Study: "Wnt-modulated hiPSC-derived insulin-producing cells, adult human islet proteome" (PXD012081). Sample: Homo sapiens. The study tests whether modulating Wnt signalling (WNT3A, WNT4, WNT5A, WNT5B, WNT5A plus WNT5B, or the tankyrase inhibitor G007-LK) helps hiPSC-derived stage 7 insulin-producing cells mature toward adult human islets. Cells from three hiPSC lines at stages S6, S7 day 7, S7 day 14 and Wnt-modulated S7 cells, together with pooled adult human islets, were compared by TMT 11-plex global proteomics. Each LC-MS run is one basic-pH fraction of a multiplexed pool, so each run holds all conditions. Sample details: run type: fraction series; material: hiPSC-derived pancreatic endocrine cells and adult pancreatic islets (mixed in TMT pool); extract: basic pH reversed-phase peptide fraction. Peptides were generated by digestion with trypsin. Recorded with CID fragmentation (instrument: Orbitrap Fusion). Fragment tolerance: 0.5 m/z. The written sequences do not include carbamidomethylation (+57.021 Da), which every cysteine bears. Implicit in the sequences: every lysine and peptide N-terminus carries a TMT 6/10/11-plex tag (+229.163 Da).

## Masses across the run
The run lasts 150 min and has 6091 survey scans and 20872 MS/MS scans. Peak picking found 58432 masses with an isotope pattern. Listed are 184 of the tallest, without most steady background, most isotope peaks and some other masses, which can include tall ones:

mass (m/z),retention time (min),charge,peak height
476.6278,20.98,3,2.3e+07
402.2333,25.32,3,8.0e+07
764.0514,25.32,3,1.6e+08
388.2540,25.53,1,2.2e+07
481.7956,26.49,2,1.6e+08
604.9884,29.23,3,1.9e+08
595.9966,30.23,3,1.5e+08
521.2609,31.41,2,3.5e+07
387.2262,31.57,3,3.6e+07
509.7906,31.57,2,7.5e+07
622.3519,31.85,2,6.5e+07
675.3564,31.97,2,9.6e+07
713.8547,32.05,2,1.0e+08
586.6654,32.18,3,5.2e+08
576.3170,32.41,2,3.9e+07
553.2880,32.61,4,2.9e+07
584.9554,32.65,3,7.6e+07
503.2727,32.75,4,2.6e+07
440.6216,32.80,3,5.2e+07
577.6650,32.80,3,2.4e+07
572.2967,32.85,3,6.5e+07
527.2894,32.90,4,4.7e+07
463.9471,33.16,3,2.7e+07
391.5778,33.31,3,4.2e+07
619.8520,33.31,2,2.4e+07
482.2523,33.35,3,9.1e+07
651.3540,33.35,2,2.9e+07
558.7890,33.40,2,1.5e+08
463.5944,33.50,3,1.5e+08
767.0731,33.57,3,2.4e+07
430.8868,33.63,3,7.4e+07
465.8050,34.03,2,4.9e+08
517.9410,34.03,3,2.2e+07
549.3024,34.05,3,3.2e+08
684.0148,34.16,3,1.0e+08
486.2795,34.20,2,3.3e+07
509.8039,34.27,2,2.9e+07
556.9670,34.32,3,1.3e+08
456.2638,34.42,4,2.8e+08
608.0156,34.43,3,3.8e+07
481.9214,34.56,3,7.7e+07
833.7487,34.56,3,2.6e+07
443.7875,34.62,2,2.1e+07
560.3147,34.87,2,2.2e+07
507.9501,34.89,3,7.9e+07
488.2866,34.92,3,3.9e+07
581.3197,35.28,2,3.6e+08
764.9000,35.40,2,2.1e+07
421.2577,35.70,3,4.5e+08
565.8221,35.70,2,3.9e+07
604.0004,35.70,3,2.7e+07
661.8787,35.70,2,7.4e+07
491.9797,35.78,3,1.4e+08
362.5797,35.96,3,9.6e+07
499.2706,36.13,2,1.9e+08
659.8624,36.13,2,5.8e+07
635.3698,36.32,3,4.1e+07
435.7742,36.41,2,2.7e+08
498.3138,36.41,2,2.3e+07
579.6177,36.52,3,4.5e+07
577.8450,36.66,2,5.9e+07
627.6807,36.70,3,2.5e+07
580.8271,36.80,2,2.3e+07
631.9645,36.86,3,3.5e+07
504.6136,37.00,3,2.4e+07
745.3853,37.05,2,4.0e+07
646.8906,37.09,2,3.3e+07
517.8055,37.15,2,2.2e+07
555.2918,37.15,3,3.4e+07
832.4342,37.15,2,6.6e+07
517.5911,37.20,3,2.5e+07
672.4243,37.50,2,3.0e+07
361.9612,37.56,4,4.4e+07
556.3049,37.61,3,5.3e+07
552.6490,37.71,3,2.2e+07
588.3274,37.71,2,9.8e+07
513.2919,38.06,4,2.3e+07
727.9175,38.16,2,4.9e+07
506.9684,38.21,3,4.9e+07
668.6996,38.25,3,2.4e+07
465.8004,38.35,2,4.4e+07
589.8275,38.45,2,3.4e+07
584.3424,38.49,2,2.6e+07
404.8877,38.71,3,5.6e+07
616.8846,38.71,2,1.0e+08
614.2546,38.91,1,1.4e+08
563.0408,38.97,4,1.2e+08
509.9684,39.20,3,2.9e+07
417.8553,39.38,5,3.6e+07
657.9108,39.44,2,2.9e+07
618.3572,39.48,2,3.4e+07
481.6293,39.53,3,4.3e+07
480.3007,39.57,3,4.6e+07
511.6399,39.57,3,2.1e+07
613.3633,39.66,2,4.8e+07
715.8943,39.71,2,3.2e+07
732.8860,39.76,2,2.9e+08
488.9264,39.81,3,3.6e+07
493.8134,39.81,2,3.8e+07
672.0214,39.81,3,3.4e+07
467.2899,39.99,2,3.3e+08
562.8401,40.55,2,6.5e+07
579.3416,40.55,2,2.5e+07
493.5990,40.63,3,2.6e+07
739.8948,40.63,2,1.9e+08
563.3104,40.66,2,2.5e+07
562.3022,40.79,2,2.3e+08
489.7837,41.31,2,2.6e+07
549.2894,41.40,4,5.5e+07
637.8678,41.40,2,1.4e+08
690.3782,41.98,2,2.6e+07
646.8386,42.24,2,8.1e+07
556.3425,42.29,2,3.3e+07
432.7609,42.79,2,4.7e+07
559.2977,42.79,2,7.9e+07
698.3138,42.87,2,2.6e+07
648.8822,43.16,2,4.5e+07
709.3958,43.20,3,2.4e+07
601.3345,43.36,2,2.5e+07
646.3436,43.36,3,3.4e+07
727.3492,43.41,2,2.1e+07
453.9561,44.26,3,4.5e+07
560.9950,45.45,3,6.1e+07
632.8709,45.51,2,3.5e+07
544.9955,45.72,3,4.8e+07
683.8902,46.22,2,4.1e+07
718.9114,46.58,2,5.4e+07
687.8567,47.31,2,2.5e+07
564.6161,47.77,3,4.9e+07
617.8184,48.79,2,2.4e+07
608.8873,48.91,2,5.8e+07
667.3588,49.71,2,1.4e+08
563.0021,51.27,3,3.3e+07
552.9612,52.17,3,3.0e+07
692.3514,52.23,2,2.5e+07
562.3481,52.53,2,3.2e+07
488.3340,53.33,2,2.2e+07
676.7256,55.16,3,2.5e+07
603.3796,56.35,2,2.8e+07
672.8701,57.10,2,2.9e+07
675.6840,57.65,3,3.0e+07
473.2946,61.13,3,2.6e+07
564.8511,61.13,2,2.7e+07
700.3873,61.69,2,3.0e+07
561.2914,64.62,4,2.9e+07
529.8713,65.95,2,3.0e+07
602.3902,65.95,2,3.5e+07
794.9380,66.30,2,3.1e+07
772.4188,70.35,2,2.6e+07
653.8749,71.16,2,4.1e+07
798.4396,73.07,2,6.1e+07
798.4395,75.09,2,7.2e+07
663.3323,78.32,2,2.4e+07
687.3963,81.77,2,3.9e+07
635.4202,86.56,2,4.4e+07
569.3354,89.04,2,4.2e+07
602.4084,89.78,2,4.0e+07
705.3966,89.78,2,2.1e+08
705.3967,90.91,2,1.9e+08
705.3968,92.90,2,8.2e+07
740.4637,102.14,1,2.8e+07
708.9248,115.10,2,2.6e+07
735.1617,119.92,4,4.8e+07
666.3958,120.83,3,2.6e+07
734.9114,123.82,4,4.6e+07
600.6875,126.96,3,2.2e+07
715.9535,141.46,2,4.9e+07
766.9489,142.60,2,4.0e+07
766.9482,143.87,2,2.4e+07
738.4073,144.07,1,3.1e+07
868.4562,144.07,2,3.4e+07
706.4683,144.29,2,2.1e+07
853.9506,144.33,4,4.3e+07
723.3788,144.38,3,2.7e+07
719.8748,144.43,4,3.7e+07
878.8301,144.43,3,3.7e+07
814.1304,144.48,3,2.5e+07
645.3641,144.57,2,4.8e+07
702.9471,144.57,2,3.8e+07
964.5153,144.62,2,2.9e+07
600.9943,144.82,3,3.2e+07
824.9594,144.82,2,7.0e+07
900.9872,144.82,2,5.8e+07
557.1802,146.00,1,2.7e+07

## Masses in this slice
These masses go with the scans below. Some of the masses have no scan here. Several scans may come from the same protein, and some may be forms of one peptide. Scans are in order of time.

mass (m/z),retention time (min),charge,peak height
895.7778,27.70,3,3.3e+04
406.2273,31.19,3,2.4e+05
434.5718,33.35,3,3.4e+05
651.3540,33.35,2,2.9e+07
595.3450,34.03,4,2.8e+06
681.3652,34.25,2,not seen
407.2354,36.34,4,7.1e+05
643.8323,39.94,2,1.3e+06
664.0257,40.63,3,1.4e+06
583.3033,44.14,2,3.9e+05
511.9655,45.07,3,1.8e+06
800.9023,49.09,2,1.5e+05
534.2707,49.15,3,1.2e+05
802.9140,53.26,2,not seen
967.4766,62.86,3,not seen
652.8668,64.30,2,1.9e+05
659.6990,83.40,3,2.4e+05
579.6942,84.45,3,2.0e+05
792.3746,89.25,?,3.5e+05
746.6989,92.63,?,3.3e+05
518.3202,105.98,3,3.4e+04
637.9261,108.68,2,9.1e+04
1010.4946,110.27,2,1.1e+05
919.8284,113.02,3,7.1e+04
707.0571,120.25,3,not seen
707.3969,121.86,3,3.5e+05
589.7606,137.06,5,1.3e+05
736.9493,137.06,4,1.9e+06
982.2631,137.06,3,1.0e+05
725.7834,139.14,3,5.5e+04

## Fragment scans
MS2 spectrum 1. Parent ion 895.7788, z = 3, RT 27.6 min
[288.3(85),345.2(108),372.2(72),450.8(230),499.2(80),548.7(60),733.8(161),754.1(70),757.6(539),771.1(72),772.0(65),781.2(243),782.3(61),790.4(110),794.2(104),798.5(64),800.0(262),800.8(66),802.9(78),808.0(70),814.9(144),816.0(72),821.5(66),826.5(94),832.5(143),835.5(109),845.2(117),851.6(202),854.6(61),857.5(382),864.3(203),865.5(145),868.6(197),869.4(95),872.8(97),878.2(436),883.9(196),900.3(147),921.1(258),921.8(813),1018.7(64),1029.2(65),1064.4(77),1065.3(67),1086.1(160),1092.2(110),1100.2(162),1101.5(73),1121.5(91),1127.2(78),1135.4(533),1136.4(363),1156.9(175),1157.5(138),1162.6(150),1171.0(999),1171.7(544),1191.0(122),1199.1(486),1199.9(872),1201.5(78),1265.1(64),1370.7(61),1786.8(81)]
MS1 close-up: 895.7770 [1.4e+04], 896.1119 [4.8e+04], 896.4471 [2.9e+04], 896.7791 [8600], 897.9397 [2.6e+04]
Best hit: QRQEEPPPGPQRPDQSAAAAGPGD [99%]
Source protein: Telomerase RNA component interacting RNase (TRIR, Q9BQ61)
Fragment assignments:
b20++ 1171.0
b21++ 1199.9
b14++ 921.8
b19+++ 757.6
b19++ 1135.4
b20+++ 781.2
b5++ 450.8
b13++ 864.3
b23+++ 851.6
b18++ 1100.2
b18+++ 733.8
b5+ 900.3
b22+++ 832.5
b21-H2O++ or b21-NH3++ 1191.0
y18++ 845.2
y4+ 345.2
y10-H2O+ or b22-H2O+++ 826.5
y3+ 288.3
b6++ 499.2
b17++ 1064.4
b16++ 1029.2

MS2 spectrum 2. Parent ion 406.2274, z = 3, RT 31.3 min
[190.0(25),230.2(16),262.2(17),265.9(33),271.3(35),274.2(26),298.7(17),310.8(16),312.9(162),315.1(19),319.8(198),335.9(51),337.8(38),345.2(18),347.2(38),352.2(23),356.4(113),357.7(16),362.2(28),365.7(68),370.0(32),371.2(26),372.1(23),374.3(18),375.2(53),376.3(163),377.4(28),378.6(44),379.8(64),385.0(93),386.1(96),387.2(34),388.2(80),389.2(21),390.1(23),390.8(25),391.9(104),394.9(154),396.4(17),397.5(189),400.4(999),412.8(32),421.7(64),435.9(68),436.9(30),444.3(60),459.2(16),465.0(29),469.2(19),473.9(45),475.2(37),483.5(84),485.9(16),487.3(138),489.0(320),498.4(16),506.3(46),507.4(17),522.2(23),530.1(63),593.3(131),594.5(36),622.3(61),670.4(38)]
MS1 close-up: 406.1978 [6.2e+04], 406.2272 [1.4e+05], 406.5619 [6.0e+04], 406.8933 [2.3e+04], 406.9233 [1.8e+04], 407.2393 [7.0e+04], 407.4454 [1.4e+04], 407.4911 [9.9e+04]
Best hit: ASVHSMISR [99%]
Source protein: Protein-tyrosine sulfotransferase 1 (TPST1, O60507)
Fragment assignments:
precursor-H2O+++ 400.4
b4++ 312.9
b3+ 487.3
y5+ 593.3
b5++ 356.4
b2+ 388.2
y6++ 365.7
b6++ 421.7
y3+ 375.2
y4+ 506.3
b2+ isotope 389.2
y4+ isotope 507.4

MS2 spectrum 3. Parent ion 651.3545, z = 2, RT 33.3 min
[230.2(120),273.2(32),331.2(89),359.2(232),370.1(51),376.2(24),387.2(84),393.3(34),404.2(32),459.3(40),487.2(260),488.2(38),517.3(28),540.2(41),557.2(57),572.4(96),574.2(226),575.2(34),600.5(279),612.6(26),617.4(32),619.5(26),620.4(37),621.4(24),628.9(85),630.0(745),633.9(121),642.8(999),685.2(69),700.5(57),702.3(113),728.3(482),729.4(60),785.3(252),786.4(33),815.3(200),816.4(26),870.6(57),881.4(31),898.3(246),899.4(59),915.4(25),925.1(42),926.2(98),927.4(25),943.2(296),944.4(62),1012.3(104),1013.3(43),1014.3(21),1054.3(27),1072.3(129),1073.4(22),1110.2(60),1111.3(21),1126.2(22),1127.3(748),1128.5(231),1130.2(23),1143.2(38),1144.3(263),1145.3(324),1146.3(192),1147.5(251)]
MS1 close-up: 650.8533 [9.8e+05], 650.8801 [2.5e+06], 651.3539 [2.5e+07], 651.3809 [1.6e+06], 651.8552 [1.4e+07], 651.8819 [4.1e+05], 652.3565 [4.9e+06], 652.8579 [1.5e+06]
Best hit: EQLQGLNDR [99%]
Source protein: Neurofilament medium polypeptide (NEFM, P07197) (or a close relative)
Fragment assignments:
b8+ 1127.3
b4+ 728.3
y8+ 943.2
b3+ 600.5
b2+ 487.2
b5+ 785.3
b6+ 898.3
b1+ 359.2
y5+ 574.2
y7+ 815.3
y6+ 702.3
b7+ 1012.3
a3+ 572.4
a1+ 331.2
y3-NH3+ 387.2
y6-NH3+ 685.2
y8+ isotope 944.4
b4+ isotope 729.4
b6+ isotope 899.4
y5-NH3+ 557.2
b7+ isotope 1013.3
a2+ 459.3
b2+ isotope 488.2
y5+ isotope 575.2
b5+ isotope 786.4
y3+ 404.2
b6-NH3+ 881.4
y4+ 517.3
y7+ isotope 816.4

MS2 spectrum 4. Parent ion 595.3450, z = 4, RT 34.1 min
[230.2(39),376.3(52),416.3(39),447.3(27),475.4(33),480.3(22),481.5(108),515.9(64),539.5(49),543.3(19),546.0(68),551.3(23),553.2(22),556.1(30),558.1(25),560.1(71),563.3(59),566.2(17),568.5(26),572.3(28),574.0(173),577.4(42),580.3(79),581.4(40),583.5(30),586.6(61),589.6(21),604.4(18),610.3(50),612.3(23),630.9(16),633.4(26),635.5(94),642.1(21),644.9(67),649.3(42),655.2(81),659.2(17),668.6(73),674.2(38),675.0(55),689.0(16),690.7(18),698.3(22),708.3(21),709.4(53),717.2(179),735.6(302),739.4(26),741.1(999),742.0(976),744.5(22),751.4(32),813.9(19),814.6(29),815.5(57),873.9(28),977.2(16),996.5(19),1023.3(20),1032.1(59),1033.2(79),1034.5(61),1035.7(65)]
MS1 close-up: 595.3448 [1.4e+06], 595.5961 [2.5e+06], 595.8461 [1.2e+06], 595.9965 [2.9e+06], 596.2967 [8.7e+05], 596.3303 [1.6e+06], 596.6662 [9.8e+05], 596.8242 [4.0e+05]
Best hit: GEQKEEEEKEVK [99%]
Source protein: Neurofilament medium polypeptide (NEFM, P07197)
Fragment assignments:
y4++ 481.5
b10+++ 635.5
y10+++ 655.2
b6++ 580.3
b7++ 644.9
y7++ 675.0
b8++ 709.4
y1+ 376.3
y6++ 610.3
b2+ 416.3
y2+ 475.4
y8++ 739.4
y3+ 604.4

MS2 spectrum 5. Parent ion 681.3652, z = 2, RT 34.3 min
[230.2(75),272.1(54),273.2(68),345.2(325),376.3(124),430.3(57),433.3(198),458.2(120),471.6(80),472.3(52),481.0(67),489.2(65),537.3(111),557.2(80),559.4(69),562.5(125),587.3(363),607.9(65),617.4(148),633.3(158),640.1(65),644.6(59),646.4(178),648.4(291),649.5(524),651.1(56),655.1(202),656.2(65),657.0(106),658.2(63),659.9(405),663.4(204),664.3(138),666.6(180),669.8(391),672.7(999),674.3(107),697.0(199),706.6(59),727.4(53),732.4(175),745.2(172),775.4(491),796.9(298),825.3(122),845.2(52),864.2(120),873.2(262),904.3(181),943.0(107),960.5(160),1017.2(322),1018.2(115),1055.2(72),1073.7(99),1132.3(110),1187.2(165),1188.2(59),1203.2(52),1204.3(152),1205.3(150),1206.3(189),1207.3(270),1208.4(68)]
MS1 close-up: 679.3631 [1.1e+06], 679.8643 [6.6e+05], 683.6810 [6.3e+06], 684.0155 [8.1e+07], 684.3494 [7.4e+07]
Best hit: DLESAQSLNR [99%]
Source protein: Protein jagged-1 (JAG1, P78504)
Fragment assignments:
precursor-H2O++ 672.7
y7+ 775.4
b3+ 587.3
b1+ 345.2
y9+ 1017.2
b6+ 873.2
y8+ 904.3
b5+ 745.2
b7+ 960.5
y5+ 617.4
b2+ 458.2
y9+ isotope 1018.2
b4+ 674.3
b8-H2O+ 1055.2
a3+ 559.4
y4+ 489.2
a2+ 430.3
y2-NH3+ 272.1
b5-H2O+ 727.4
a6+ 845.2

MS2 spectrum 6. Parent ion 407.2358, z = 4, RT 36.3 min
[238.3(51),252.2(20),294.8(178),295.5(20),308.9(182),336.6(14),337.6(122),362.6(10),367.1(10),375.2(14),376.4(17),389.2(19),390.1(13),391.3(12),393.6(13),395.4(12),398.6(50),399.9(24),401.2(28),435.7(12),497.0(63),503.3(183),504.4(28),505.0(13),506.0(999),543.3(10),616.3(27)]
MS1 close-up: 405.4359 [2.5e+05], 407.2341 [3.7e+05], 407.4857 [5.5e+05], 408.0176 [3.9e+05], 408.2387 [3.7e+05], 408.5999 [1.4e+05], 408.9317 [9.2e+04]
Best hit: CIIPN[Deamidated]HEKR [90%]
Source protein: Myosin-10 (MYH10, P35580) (or a close relative)
Fragment assignments:
y6++ 506.0
b2+ 503.3
b3++ 308.9
y6+++ 337.6
y6-H2O++ 497.0
b2+ isotope 504.4
b3+ 616.3
y4++ 399.9

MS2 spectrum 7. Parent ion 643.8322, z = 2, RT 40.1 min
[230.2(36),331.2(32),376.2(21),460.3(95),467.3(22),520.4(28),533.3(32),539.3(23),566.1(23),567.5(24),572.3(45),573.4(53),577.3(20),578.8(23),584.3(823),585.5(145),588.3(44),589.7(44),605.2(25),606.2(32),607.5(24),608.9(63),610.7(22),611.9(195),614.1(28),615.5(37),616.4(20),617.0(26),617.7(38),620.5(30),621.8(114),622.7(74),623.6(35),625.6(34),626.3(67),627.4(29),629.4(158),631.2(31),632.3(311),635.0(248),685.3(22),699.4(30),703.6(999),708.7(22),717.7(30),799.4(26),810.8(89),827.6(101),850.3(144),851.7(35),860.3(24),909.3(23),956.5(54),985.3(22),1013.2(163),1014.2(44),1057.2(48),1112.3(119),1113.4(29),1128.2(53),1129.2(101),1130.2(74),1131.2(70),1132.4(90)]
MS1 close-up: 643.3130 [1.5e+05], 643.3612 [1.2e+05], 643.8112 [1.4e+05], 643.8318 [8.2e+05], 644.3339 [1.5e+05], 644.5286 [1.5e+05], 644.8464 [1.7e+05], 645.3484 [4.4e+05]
Best hit: TEQDFYVR [99%]
Source protein: Transcription factor COE1 (EBF1, Q9UH73)
Fragment assignments:
b4+ 703.6
y4+ 584.3
precursor-H2O++ 635.0
b6+ 1013.2
y4+ isotope 585.5
b5+ 850.3
b7+ 1112.3
y6+ 827.6
b2+ 460.3
y7+ 956.5
b6+ isotope 1014.2
b3+ 588.3
b1+ 331.2
y5+ 699.4
b7+ isotope 1113.4
b4-H2O+ 685.3

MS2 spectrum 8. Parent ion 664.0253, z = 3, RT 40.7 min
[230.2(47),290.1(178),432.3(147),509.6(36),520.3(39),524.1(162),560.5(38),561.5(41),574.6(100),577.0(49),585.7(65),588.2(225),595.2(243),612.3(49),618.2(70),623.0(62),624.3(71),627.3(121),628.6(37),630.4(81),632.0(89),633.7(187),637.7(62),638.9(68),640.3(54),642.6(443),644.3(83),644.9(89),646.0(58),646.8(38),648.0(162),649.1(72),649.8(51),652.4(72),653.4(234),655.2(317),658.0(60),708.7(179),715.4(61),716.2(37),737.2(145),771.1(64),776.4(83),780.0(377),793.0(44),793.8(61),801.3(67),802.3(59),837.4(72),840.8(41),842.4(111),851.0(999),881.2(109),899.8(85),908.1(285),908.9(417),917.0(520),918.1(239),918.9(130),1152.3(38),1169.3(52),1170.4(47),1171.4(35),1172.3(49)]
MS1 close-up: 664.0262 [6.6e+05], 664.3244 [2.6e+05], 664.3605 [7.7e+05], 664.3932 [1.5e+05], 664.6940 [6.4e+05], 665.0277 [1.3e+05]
Best hit: SN[Deamidated]EKEQLQGLNDR [98%]
Source protein: Neurofilament medium polypeptide (NEFM, P07197)
Fragment assignments:
b11++ 851.0
b12++ 908.9
y11++ 780.0
b6++ 588.2
y2+ 290.1
b2+ 432.3
b11-H2O++ or b11-NH3++ 842.4
b7++ 644.9
y12++ 837.4
y10++ 715.4

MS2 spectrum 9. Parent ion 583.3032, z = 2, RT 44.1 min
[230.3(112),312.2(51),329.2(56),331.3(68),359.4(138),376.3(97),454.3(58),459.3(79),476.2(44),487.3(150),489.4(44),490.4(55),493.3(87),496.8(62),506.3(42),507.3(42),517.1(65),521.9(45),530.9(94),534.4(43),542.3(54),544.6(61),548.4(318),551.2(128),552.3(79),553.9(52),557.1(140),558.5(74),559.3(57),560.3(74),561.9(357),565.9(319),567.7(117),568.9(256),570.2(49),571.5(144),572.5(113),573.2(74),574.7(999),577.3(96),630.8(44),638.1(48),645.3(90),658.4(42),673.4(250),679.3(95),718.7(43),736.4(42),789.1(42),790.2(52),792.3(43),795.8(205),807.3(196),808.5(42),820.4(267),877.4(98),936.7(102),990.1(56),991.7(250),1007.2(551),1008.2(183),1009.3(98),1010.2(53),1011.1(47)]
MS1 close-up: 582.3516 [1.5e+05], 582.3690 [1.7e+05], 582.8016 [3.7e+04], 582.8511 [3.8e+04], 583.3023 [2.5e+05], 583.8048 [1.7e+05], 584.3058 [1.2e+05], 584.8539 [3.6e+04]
Best hit: EQWFGNR [99%]
Source protein: CD44 antigen (CD44, P16070)
Fragment assignments:
precursor-H2O++ 574.7
b4+ 820.4
b6+ 991.7
b3+ 673.4
y6+ 807.3
b2+ 487.3
b1+ 359.4
b5+ 877.4
y5+ 679.3
a3+ 645.3
y4+ 493.3
a2+ 459.3
a1+ 331.3
y3-NH3+ 329.2
y4-NH3+ 476.2
y6+ isotope 808.5

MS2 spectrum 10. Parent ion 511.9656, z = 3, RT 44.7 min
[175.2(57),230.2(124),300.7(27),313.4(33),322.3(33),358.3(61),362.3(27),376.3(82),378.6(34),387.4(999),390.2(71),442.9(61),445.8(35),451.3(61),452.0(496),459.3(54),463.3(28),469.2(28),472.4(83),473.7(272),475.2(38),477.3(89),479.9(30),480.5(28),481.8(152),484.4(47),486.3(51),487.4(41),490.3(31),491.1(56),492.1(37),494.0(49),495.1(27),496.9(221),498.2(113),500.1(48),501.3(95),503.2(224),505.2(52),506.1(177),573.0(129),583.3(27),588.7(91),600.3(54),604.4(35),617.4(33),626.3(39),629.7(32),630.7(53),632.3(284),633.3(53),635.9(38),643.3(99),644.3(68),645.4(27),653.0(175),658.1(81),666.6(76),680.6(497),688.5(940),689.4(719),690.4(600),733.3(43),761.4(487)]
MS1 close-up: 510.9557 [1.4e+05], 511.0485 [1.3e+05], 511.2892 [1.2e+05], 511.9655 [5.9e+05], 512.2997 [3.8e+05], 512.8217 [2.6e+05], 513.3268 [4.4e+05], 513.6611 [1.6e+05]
Best hit: CLEELQKR [95%]
Source protein: Proteasome subunit beta type-2 (PSMB2, P49721)
Fragment assignments:
y4++ 387.4
b7++ 680.6
y5++ 452.0
b4+ 761.4
b3+ 632.3
b2+ 503.2
precursor-H2O+++ 506.1
y7++ 573.0
b1+ 390.2
y1+ 175.2
b3+ isotope 633.3
a3+ 604.4
a1+ 362.3

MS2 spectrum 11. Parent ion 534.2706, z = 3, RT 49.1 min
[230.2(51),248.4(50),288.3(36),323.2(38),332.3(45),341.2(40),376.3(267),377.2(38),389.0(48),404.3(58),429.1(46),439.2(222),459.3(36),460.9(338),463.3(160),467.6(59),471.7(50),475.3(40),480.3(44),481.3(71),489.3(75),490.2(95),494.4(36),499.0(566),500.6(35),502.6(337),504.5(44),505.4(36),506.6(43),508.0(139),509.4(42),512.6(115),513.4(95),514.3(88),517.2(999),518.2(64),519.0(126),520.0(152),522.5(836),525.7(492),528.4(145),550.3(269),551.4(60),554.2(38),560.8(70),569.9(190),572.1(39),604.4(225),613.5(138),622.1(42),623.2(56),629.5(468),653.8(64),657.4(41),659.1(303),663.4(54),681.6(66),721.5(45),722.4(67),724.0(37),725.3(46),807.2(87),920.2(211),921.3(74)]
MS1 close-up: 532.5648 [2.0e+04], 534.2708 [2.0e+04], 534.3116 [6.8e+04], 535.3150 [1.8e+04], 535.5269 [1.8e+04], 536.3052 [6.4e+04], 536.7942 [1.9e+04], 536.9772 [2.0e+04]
Best hit: ADM[Oxidation]EDLMSSK [90%]
Source protein: Myosin-10 (MYH10, P35580)
Fragment assignments:
b7-H2O++ 517.2
b6++ 460.9
y3+ 550.3
y1+ 376.3
b9-H2O++ 604.4
b6+ 920.2
b8++ 569.9
y2+ 463.3
y7++ 520.0
precursor-H2O+++ 528.4
b9++ 613.5
b5+ 807.2
b6+ isotope 921.3
y3+ isotope 551.4
y4-H2O+ 663.4
y1+ isotope 377.2

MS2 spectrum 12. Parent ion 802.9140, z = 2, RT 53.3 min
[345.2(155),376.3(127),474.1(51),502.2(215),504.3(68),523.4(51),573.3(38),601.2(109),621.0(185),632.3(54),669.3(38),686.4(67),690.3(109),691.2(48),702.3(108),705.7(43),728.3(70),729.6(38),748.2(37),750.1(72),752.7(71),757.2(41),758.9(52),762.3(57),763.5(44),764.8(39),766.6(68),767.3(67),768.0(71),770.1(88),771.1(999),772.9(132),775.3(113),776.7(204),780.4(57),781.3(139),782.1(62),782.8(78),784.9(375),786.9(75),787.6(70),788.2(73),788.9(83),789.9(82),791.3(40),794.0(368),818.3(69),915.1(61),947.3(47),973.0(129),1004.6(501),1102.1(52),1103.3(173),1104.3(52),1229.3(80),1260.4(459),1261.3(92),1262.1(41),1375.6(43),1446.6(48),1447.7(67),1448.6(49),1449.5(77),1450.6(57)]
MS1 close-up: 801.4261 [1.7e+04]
Best hit: N[Deamidated]SAEGTEYFK [90%]
Source protein: WASH complex subunit 4 (WASHC4, Q2M389)
Fragment assignments:
y9+ 1260.4
precursor-H2O++ 794.0
b1+ 345.2
y1+ 376.3
y9+ isotope 1261.3
b9+ 1229.3
y3+ 686.4
a6+ 762.3
y3-NH3+ 669.3

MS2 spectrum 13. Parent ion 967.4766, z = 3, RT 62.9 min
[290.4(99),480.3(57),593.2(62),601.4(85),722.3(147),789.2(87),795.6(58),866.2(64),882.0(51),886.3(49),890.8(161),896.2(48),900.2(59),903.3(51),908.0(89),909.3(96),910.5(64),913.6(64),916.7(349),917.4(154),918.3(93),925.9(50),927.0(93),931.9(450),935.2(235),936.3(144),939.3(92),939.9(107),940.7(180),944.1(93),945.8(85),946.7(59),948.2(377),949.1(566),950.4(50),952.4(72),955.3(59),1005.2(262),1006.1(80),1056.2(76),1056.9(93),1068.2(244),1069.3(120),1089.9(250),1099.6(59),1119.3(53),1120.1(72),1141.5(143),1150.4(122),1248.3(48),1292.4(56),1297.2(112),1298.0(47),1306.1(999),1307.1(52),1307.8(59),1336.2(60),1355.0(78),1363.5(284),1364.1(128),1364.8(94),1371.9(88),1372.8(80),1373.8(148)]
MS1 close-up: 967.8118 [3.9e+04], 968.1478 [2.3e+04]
Best hit: SYLEGSSDNQLKDSESTPVDDR [99%]
Source protein: Probable ATP-dependent RNA helicase DDX20 (DDX20, Q9UHI6)
Fragment assignments:
b20++ 1306.1
b13++ 948.2
y14++ 916.7
b21++ 1363.5
y9+ 1005.2
y18++ 1089.9
b8+ 1068.2
b7-H2O+ 935.2
b12++ 890.8
b4+ 722.3
b7-H2O+ isotope 936.3
b17-H2O++ 1141.5
b17++ 1150.4
b8+ isotope 1069.3
b20-H2O++ 1297.2
b15++ 1056.9
b13-H2O++ 939.3
y14-H2O++ 908.0
y7+ 789.2
y5+ 601.4
y9+ isotope 1006.1
b6+ 866.2
b3+ 593.2
y8-H2O+ 900.2
y12++ 795.6
b2+ 480.3
b12-H2O++ 882.0

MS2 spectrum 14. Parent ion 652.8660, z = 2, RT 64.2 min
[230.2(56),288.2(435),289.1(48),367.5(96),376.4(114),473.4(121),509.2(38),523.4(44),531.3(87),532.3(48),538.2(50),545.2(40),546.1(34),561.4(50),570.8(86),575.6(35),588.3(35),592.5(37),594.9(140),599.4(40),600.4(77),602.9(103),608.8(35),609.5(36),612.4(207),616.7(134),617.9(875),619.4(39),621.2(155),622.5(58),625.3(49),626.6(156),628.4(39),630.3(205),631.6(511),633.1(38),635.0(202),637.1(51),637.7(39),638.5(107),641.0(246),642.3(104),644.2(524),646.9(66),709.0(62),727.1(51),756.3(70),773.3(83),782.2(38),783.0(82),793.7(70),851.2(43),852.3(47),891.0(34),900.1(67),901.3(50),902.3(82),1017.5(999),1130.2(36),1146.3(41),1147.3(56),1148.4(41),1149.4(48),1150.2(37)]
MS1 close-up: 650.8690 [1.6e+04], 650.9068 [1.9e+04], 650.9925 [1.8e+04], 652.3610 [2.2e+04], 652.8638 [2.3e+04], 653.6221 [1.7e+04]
Best hit: STLLEEDIR [95%]
Source protein: Spermatogenesis-associated protein 2 (SPATA2, Q9UM82)
Fragment assignments:
b7+ 1017.5
y2+ 288.2
b3+ 531.3
b5+ 773.3
b6+ 902.3
y6-H2O+ 756.3

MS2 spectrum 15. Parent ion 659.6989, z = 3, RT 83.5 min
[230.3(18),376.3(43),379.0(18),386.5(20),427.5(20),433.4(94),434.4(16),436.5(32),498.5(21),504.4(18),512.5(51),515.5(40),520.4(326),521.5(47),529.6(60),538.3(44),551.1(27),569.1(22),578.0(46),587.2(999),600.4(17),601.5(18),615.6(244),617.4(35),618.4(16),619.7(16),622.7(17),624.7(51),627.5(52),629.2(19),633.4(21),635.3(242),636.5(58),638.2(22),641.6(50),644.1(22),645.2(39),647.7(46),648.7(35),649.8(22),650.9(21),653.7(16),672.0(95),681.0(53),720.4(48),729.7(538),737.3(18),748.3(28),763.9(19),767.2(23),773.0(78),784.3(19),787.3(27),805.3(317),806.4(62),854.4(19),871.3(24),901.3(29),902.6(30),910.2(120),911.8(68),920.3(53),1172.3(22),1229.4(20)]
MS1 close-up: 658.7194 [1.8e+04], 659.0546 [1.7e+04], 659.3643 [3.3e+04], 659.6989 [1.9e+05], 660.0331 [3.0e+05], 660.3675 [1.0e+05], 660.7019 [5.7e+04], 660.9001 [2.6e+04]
Best hit: RPTSISWDGLDSGK [99%]
Source protein: Phosphatidylethanolamine-binding protein 1 (PEBP1, P30086)
Fragment assignments:
b8++ 587.2
b11++ 729.7
y3+ 520.4
y6+ 805.3
b9++ 615.6
y4+ 635.3
b10++ 672.0
y2+ 433.4
b12++ 773.0
y6+ isotope 806.4
y4+ isotope 636.5
y3+ isotope 521.5
y1+ 376.3
y4-H2O+ 617.4
y2+ isotope 434.4
y4-H2O+ isotope 618.4

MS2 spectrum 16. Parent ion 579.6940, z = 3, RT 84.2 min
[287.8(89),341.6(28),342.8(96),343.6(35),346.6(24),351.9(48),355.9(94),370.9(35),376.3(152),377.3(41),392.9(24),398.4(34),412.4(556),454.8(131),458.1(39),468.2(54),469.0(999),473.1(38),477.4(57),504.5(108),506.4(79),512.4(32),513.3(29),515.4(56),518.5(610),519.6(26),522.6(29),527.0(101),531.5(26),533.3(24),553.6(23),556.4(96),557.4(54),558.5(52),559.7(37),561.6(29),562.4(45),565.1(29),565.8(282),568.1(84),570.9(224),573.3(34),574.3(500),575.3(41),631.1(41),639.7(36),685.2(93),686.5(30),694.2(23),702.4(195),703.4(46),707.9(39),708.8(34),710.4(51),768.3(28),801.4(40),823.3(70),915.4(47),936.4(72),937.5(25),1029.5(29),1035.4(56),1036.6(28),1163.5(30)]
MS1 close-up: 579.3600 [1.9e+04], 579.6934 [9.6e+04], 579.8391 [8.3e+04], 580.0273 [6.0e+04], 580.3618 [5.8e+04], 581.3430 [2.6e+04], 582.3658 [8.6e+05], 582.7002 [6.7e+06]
Best hit: none found

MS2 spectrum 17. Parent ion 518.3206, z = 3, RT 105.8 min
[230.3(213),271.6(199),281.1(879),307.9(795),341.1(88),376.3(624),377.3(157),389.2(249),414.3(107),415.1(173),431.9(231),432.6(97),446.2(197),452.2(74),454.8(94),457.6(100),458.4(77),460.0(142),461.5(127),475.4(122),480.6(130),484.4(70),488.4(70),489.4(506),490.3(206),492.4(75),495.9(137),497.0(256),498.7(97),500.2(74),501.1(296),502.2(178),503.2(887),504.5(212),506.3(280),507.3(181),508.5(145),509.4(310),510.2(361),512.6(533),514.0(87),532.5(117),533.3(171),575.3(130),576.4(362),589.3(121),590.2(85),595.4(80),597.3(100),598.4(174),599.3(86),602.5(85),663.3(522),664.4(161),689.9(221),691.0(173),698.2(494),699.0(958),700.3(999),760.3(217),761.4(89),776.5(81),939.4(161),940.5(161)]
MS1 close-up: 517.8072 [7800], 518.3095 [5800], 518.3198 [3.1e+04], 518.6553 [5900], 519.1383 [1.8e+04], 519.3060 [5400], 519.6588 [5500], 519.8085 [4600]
Best hit: LRDYISSLK [99%]
Source protein: Ras-specific guanine nucleotide-releasing factor RalGPS2 (RALGPS2, Q86X27)
Fragment assignments:
b3++ 307.9
y1+ 376.3
precursor-H2O+++ 512.6
y4+ 663.3
y2+ or b6++ 489.4
y3+ 576.4
b4++ or y5++ 389.2
y4+ isotope 664.4
y1+ isotope 377.3
b8++ 589.3
y5+ 776.5

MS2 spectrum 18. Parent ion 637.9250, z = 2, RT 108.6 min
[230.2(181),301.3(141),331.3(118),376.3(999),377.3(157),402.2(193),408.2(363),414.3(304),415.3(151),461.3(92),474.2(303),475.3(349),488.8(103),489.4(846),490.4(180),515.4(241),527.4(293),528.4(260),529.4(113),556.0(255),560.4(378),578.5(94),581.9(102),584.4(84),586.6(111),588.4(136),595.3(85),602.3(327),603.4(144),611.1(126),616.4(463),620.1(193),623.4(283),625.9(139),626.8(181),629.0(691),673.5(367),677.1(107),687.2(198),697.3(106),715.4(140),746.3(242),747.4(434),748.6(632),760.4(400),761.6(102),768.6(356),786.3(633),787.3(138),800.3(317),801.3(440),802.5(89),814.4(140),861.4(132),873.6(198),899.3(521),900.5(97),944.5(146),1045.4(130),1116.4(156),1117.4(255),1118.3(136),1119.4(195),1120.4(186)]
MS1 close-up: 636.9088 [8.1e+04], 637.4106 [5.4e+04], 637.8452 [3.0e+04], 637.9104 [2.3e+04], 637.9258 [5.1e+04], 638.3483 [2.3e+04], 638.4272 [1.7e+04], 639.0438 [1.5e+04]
Best hit: TALSIALK [99%]
Source protein: KN motif and ankyrin repeat domain-containing protein 4 (KANK4, Q5T7N3)
Fragment assignments:
y1+ 376.3
y2+ 489.4
precursor-H2O++ 629.0
b6+ 786.3
b7+ 899.3
y5+ 760.4
y3+ 560.4
y4+ 673.5
b4+ 602.3
b3+ 515.4
y6+ 873.6
b2+ 402.2
y2+ isotope 490.4
y1+ isotope 377.3
y7+ 944.5
b4+ isotope 603.4
b5+ 715.4
b6+ isotope 787.3
b1+ 331.3
b5-H2O+ 697.3
b7+ isotope 900.5
b4-H2O+ 584.4

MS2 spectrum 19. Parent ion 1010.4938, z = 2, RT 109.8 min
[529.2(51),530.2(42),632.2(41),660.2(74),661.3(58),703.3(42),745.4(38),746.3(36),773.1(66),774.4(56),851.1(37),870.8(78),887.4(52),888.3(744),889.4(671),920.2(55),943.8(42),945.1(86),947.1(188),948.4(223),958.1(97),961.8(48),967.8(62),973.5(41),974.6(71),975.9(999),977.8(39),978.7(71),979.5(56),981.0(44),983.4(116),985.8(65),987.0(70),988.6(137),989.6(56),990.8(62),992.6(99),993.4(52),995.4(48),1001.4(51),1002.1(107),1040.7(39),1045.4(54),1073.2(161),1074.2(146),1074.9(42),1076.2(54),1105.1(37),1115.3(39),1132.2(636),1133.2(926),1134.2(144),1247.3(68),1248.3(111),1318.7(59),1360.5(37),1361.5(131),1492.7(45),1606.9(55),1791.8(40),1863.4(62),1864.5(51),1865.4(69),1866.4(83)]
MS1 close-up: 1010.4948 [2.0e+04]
Best hit: GQNMLDGGAPFYTTYR [99%]
Source protein: Alpha-methylacyl-CoA racemase (AMACR, Q9UHK6)
Fragment assignments:
b6+ 888.3
y10+ 1132.2
y7+ 947.1
b9+ 1073.2
b8+ 1002.1
b7+ 945.1
b4+ 660.2
y11+ 1247.3
b5+ 773.1
y10-NH3+ 1115.3
y12+ 1360.5

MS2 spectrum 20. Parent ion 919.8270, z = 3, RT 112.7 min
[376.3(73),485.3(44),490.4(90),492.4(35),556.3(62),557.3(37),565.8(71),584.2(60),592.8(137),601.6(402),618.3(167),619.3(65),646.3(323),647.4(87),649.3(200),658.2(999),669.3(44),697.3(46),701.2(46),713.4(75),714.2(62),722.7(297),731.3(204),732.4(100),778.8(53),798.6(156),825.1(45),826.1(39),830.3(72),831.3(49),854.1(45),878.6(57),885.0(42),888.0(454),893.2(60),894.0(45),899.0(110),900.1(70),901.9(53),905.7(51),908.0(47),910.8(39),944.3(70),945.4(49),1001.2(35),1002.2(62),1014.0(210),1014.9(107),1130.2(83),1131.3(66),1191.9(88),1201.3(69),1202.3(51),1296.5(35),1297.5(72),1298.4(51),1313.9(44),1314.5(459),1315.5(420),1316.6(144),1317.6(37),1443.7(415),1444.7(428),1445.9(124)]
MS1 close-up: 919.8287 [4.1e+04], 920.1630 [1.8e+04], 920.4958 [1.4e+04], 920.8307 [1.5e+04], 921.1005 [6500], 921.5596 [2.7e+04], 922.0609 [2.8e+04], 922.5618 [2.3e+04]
Best hit: unknown

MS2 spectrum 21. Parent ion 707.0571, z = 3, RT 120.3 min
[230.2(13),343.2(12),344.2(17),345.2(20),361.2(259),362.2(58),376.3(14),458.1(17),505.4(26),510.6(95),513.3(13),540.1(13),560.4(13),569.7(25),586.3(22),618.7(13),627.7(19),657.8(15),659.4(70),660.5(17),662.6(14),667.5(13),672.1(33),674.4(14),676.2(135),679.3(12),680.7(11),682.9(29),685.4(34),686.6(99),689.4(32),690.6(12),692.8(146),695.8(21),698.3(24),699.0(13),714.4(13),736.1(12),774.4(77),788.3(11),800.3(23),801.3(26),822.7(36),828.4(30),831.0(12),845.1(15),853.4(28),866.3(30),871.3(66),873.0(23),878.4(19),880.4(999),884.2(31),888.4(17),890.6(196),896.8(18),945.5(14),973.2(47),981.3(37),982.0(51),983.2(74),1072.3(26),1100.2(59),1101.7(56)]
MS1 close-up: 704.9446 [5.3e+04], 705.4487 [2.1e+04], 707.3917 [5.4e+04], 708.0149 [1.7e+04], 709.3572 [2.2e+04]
Best hit: DIQQSLADVSKDWR [99%]
Source protein: Exocyst complex component 3 (EXOC3, O60645)
Fragment assignments:
b12++ 880.4
y2+ 361.2
y6++ 510.6
y2+ isotope 362.2
b13++ 973.2
b5+ 801.3
b3+ 586.3
b1+ 345.2

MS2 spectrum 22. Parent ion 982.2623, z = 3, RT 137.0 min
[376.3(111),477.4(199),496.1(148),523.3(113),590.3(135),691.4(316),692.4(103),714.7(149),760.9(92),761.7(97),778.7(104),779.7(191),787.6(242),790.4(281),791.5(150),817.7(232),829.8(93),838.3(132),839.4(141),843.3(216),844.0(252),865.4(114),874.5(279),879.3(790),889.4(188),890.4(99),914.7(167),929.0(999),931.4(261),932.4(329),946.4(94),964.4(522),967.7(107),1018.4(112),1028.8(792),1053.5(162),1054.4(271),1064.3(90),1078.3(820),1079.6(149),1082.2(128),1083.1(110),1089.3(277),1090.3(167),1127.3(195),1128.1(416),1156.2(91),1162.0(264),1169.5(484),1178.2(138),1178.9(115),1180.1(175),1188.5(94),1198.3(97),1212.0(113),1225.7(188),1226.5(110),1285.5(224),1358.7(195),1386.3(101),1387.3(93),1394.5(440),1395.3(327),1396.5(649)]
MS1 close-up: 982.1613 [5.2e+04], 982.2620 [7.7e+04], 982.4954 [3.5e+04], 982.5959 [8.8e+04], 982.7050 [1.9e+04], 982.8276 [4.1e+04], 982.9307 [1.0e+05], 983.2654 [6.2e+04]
Best hit: KAESPVKEEAVAEVVTITK [99%]
Source protein: Neurofilament medium polypeptide (NEFM, P07197)
Fragment assignments:
b11++ 929.0
b14++ 1078.3
b13++ 1028.8
b10++ 879.3
b12++ 964.4
b15++ 1128.1
y4+ 691.4
y5+ 790.4
b4+ 874.5
b9++ 844.0
b3+ 787.6
b18++ 1285.5
y2+ 477.4
b17-H2O++ 1225.7
y6+ 889.4
y18++ 1180.1
y5+ isotope 791.5
y16++ 1079.6
b16++ 1178.2
y3+ 590.3
y1+ 376.3
y4+ isotope 692.4
y6+ isotope 890.4

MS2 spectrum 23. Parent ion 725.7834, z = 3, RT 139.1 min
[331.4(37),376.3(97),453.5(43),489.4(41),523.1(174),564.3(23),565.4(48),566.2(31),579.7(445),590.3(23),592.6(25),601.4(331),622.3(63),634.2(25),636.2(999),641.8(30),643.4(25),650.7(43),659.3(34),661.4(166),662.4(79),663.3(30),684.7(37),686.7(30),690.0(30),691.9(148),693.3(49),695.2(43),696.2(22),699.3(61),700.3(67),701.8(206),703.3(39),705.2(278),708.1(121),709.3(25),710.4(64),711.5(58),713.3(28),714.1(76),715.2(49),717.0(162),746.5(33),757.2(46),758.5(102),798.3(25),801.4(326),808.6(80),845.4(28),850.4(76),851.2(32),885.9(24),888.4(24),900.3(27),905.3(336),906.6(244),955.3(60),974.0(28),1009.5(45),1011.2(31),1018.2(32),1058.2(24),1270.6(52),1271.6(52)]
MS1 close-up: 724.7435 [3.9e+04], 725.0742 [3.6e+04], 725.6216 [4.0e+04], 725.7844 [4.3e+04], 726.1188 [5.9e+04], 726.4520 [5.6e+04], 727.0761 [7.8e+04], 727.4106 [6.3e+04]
Best hit: LKSQEIIPFPSTK [99%]
Source protein: Tyrosyl-DNA phosphodiesterase 2 (TDP2, O95551)
Fragment assignments:
b7++ 636.2
b6++ 579.7
y6+ 905.3
b5++ 523.1
y4+ 661.4
y1+ 376.3
y5+ 808.6
y4+ isotope 662.4
y4-H2O+ 643.4
y3+ 564.3

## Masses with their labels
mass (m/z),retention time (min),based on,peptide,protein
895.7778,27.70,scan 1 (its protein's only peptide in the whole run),QRQEEPPPGPQRPDQSAAAAGPGD,TRIR (rests on one peptide)
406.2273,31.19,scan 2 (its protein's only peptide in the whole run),ASVHSMISR,TPST1 (rests on one peptide)
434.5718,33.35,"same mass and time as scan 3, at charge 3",EQLQGLNDR,NEFM (or a close relative)
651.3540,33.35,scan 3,EQLQGLNDR,NEFM (or a close relative)
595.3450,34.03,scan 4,GEQKEEEEKEVK,NEFM
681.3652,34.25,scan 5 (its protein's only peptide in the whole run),DLESAQSLNR,JAG1 (rests on one peptide)
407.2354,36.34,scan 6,CIIPN[Deamidated]HEKR,MYH10 (or a close relative)
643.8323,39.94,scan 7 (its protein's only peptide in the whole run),TEQDFYVR,EBF1 (rests on one peptide)
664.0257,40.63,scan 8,SN[Deamidated]EKEQLQGLNDR,NEFM
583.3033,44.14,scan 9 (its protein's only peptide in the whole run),EQWFGNR,CD44 (rests on one peptide)
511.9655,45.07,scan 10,CLEELQKR,PSMB2
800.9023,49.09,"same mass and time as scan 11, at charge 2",ADM[Oxidation]EDLMSSK,MYH10
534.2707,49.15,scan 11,ADM[Oxidation]EDLMSSK,MYH10
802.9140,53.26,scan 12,N[Deamidated]SAEGTEYFK,WASHC4
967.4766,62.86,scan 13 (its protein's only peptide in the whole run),SYLEGSSDNQLKDSESTPVDDR,DDX20 (rests on one peptide)
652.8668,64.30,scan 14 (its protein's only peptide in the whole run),STLLEEDIR,SPATA2 (rests on one peptide)
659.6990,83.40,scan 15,RPTSISWDGLDSGK,PEBP1
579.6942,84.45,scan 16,unknown,-
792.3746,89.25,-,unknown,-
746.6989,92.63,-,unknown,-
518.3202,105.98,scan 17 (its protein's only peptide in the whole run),LRDYISSLK,RALGPS2 (rests on one peptide)
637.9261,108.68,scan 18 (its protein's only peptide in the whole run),TALSIALK,KANK4 (rests on one peptide)
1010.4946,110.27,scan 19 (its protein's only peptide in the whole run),GQNMLDGGAPFYTTYR,AMACR (rests on one peptide)
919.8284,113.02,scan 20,unknown,-
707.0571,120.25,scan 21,DIQQSLADVSKDWR,EXOC3
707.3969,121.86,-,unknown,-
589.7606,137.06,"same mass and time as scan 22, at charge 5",KAESPVKEEAVAEVVTITK,NEFM
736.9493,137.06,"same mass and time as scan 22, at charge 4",KAESPVKEEAVAEVVTITK,NEFM
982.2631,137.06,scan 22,KAESPVKEEAVAEVVTITK,NEFM
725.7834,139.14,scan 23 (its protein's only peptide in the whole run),LKSQEIIPFPSTK,TDP2 (rests on one peptide)

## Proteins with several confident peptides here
- Scans 3, 4, 8 and 22: 4 peptides of Neurofilament medium polypeptide (NEFM, P07197). These scans cover residues 99-111, 699-710 and 733-751 of its 916 residues. 1 of the peptides could also come from a close relative.
- Scans 6 and 11: 2 peptides of Myosin-10 (MYH10, P35580). These scans cover residues 678-686 and 1511-1520 of its 1976 residues. 1 of the peptides could also come from a close relative.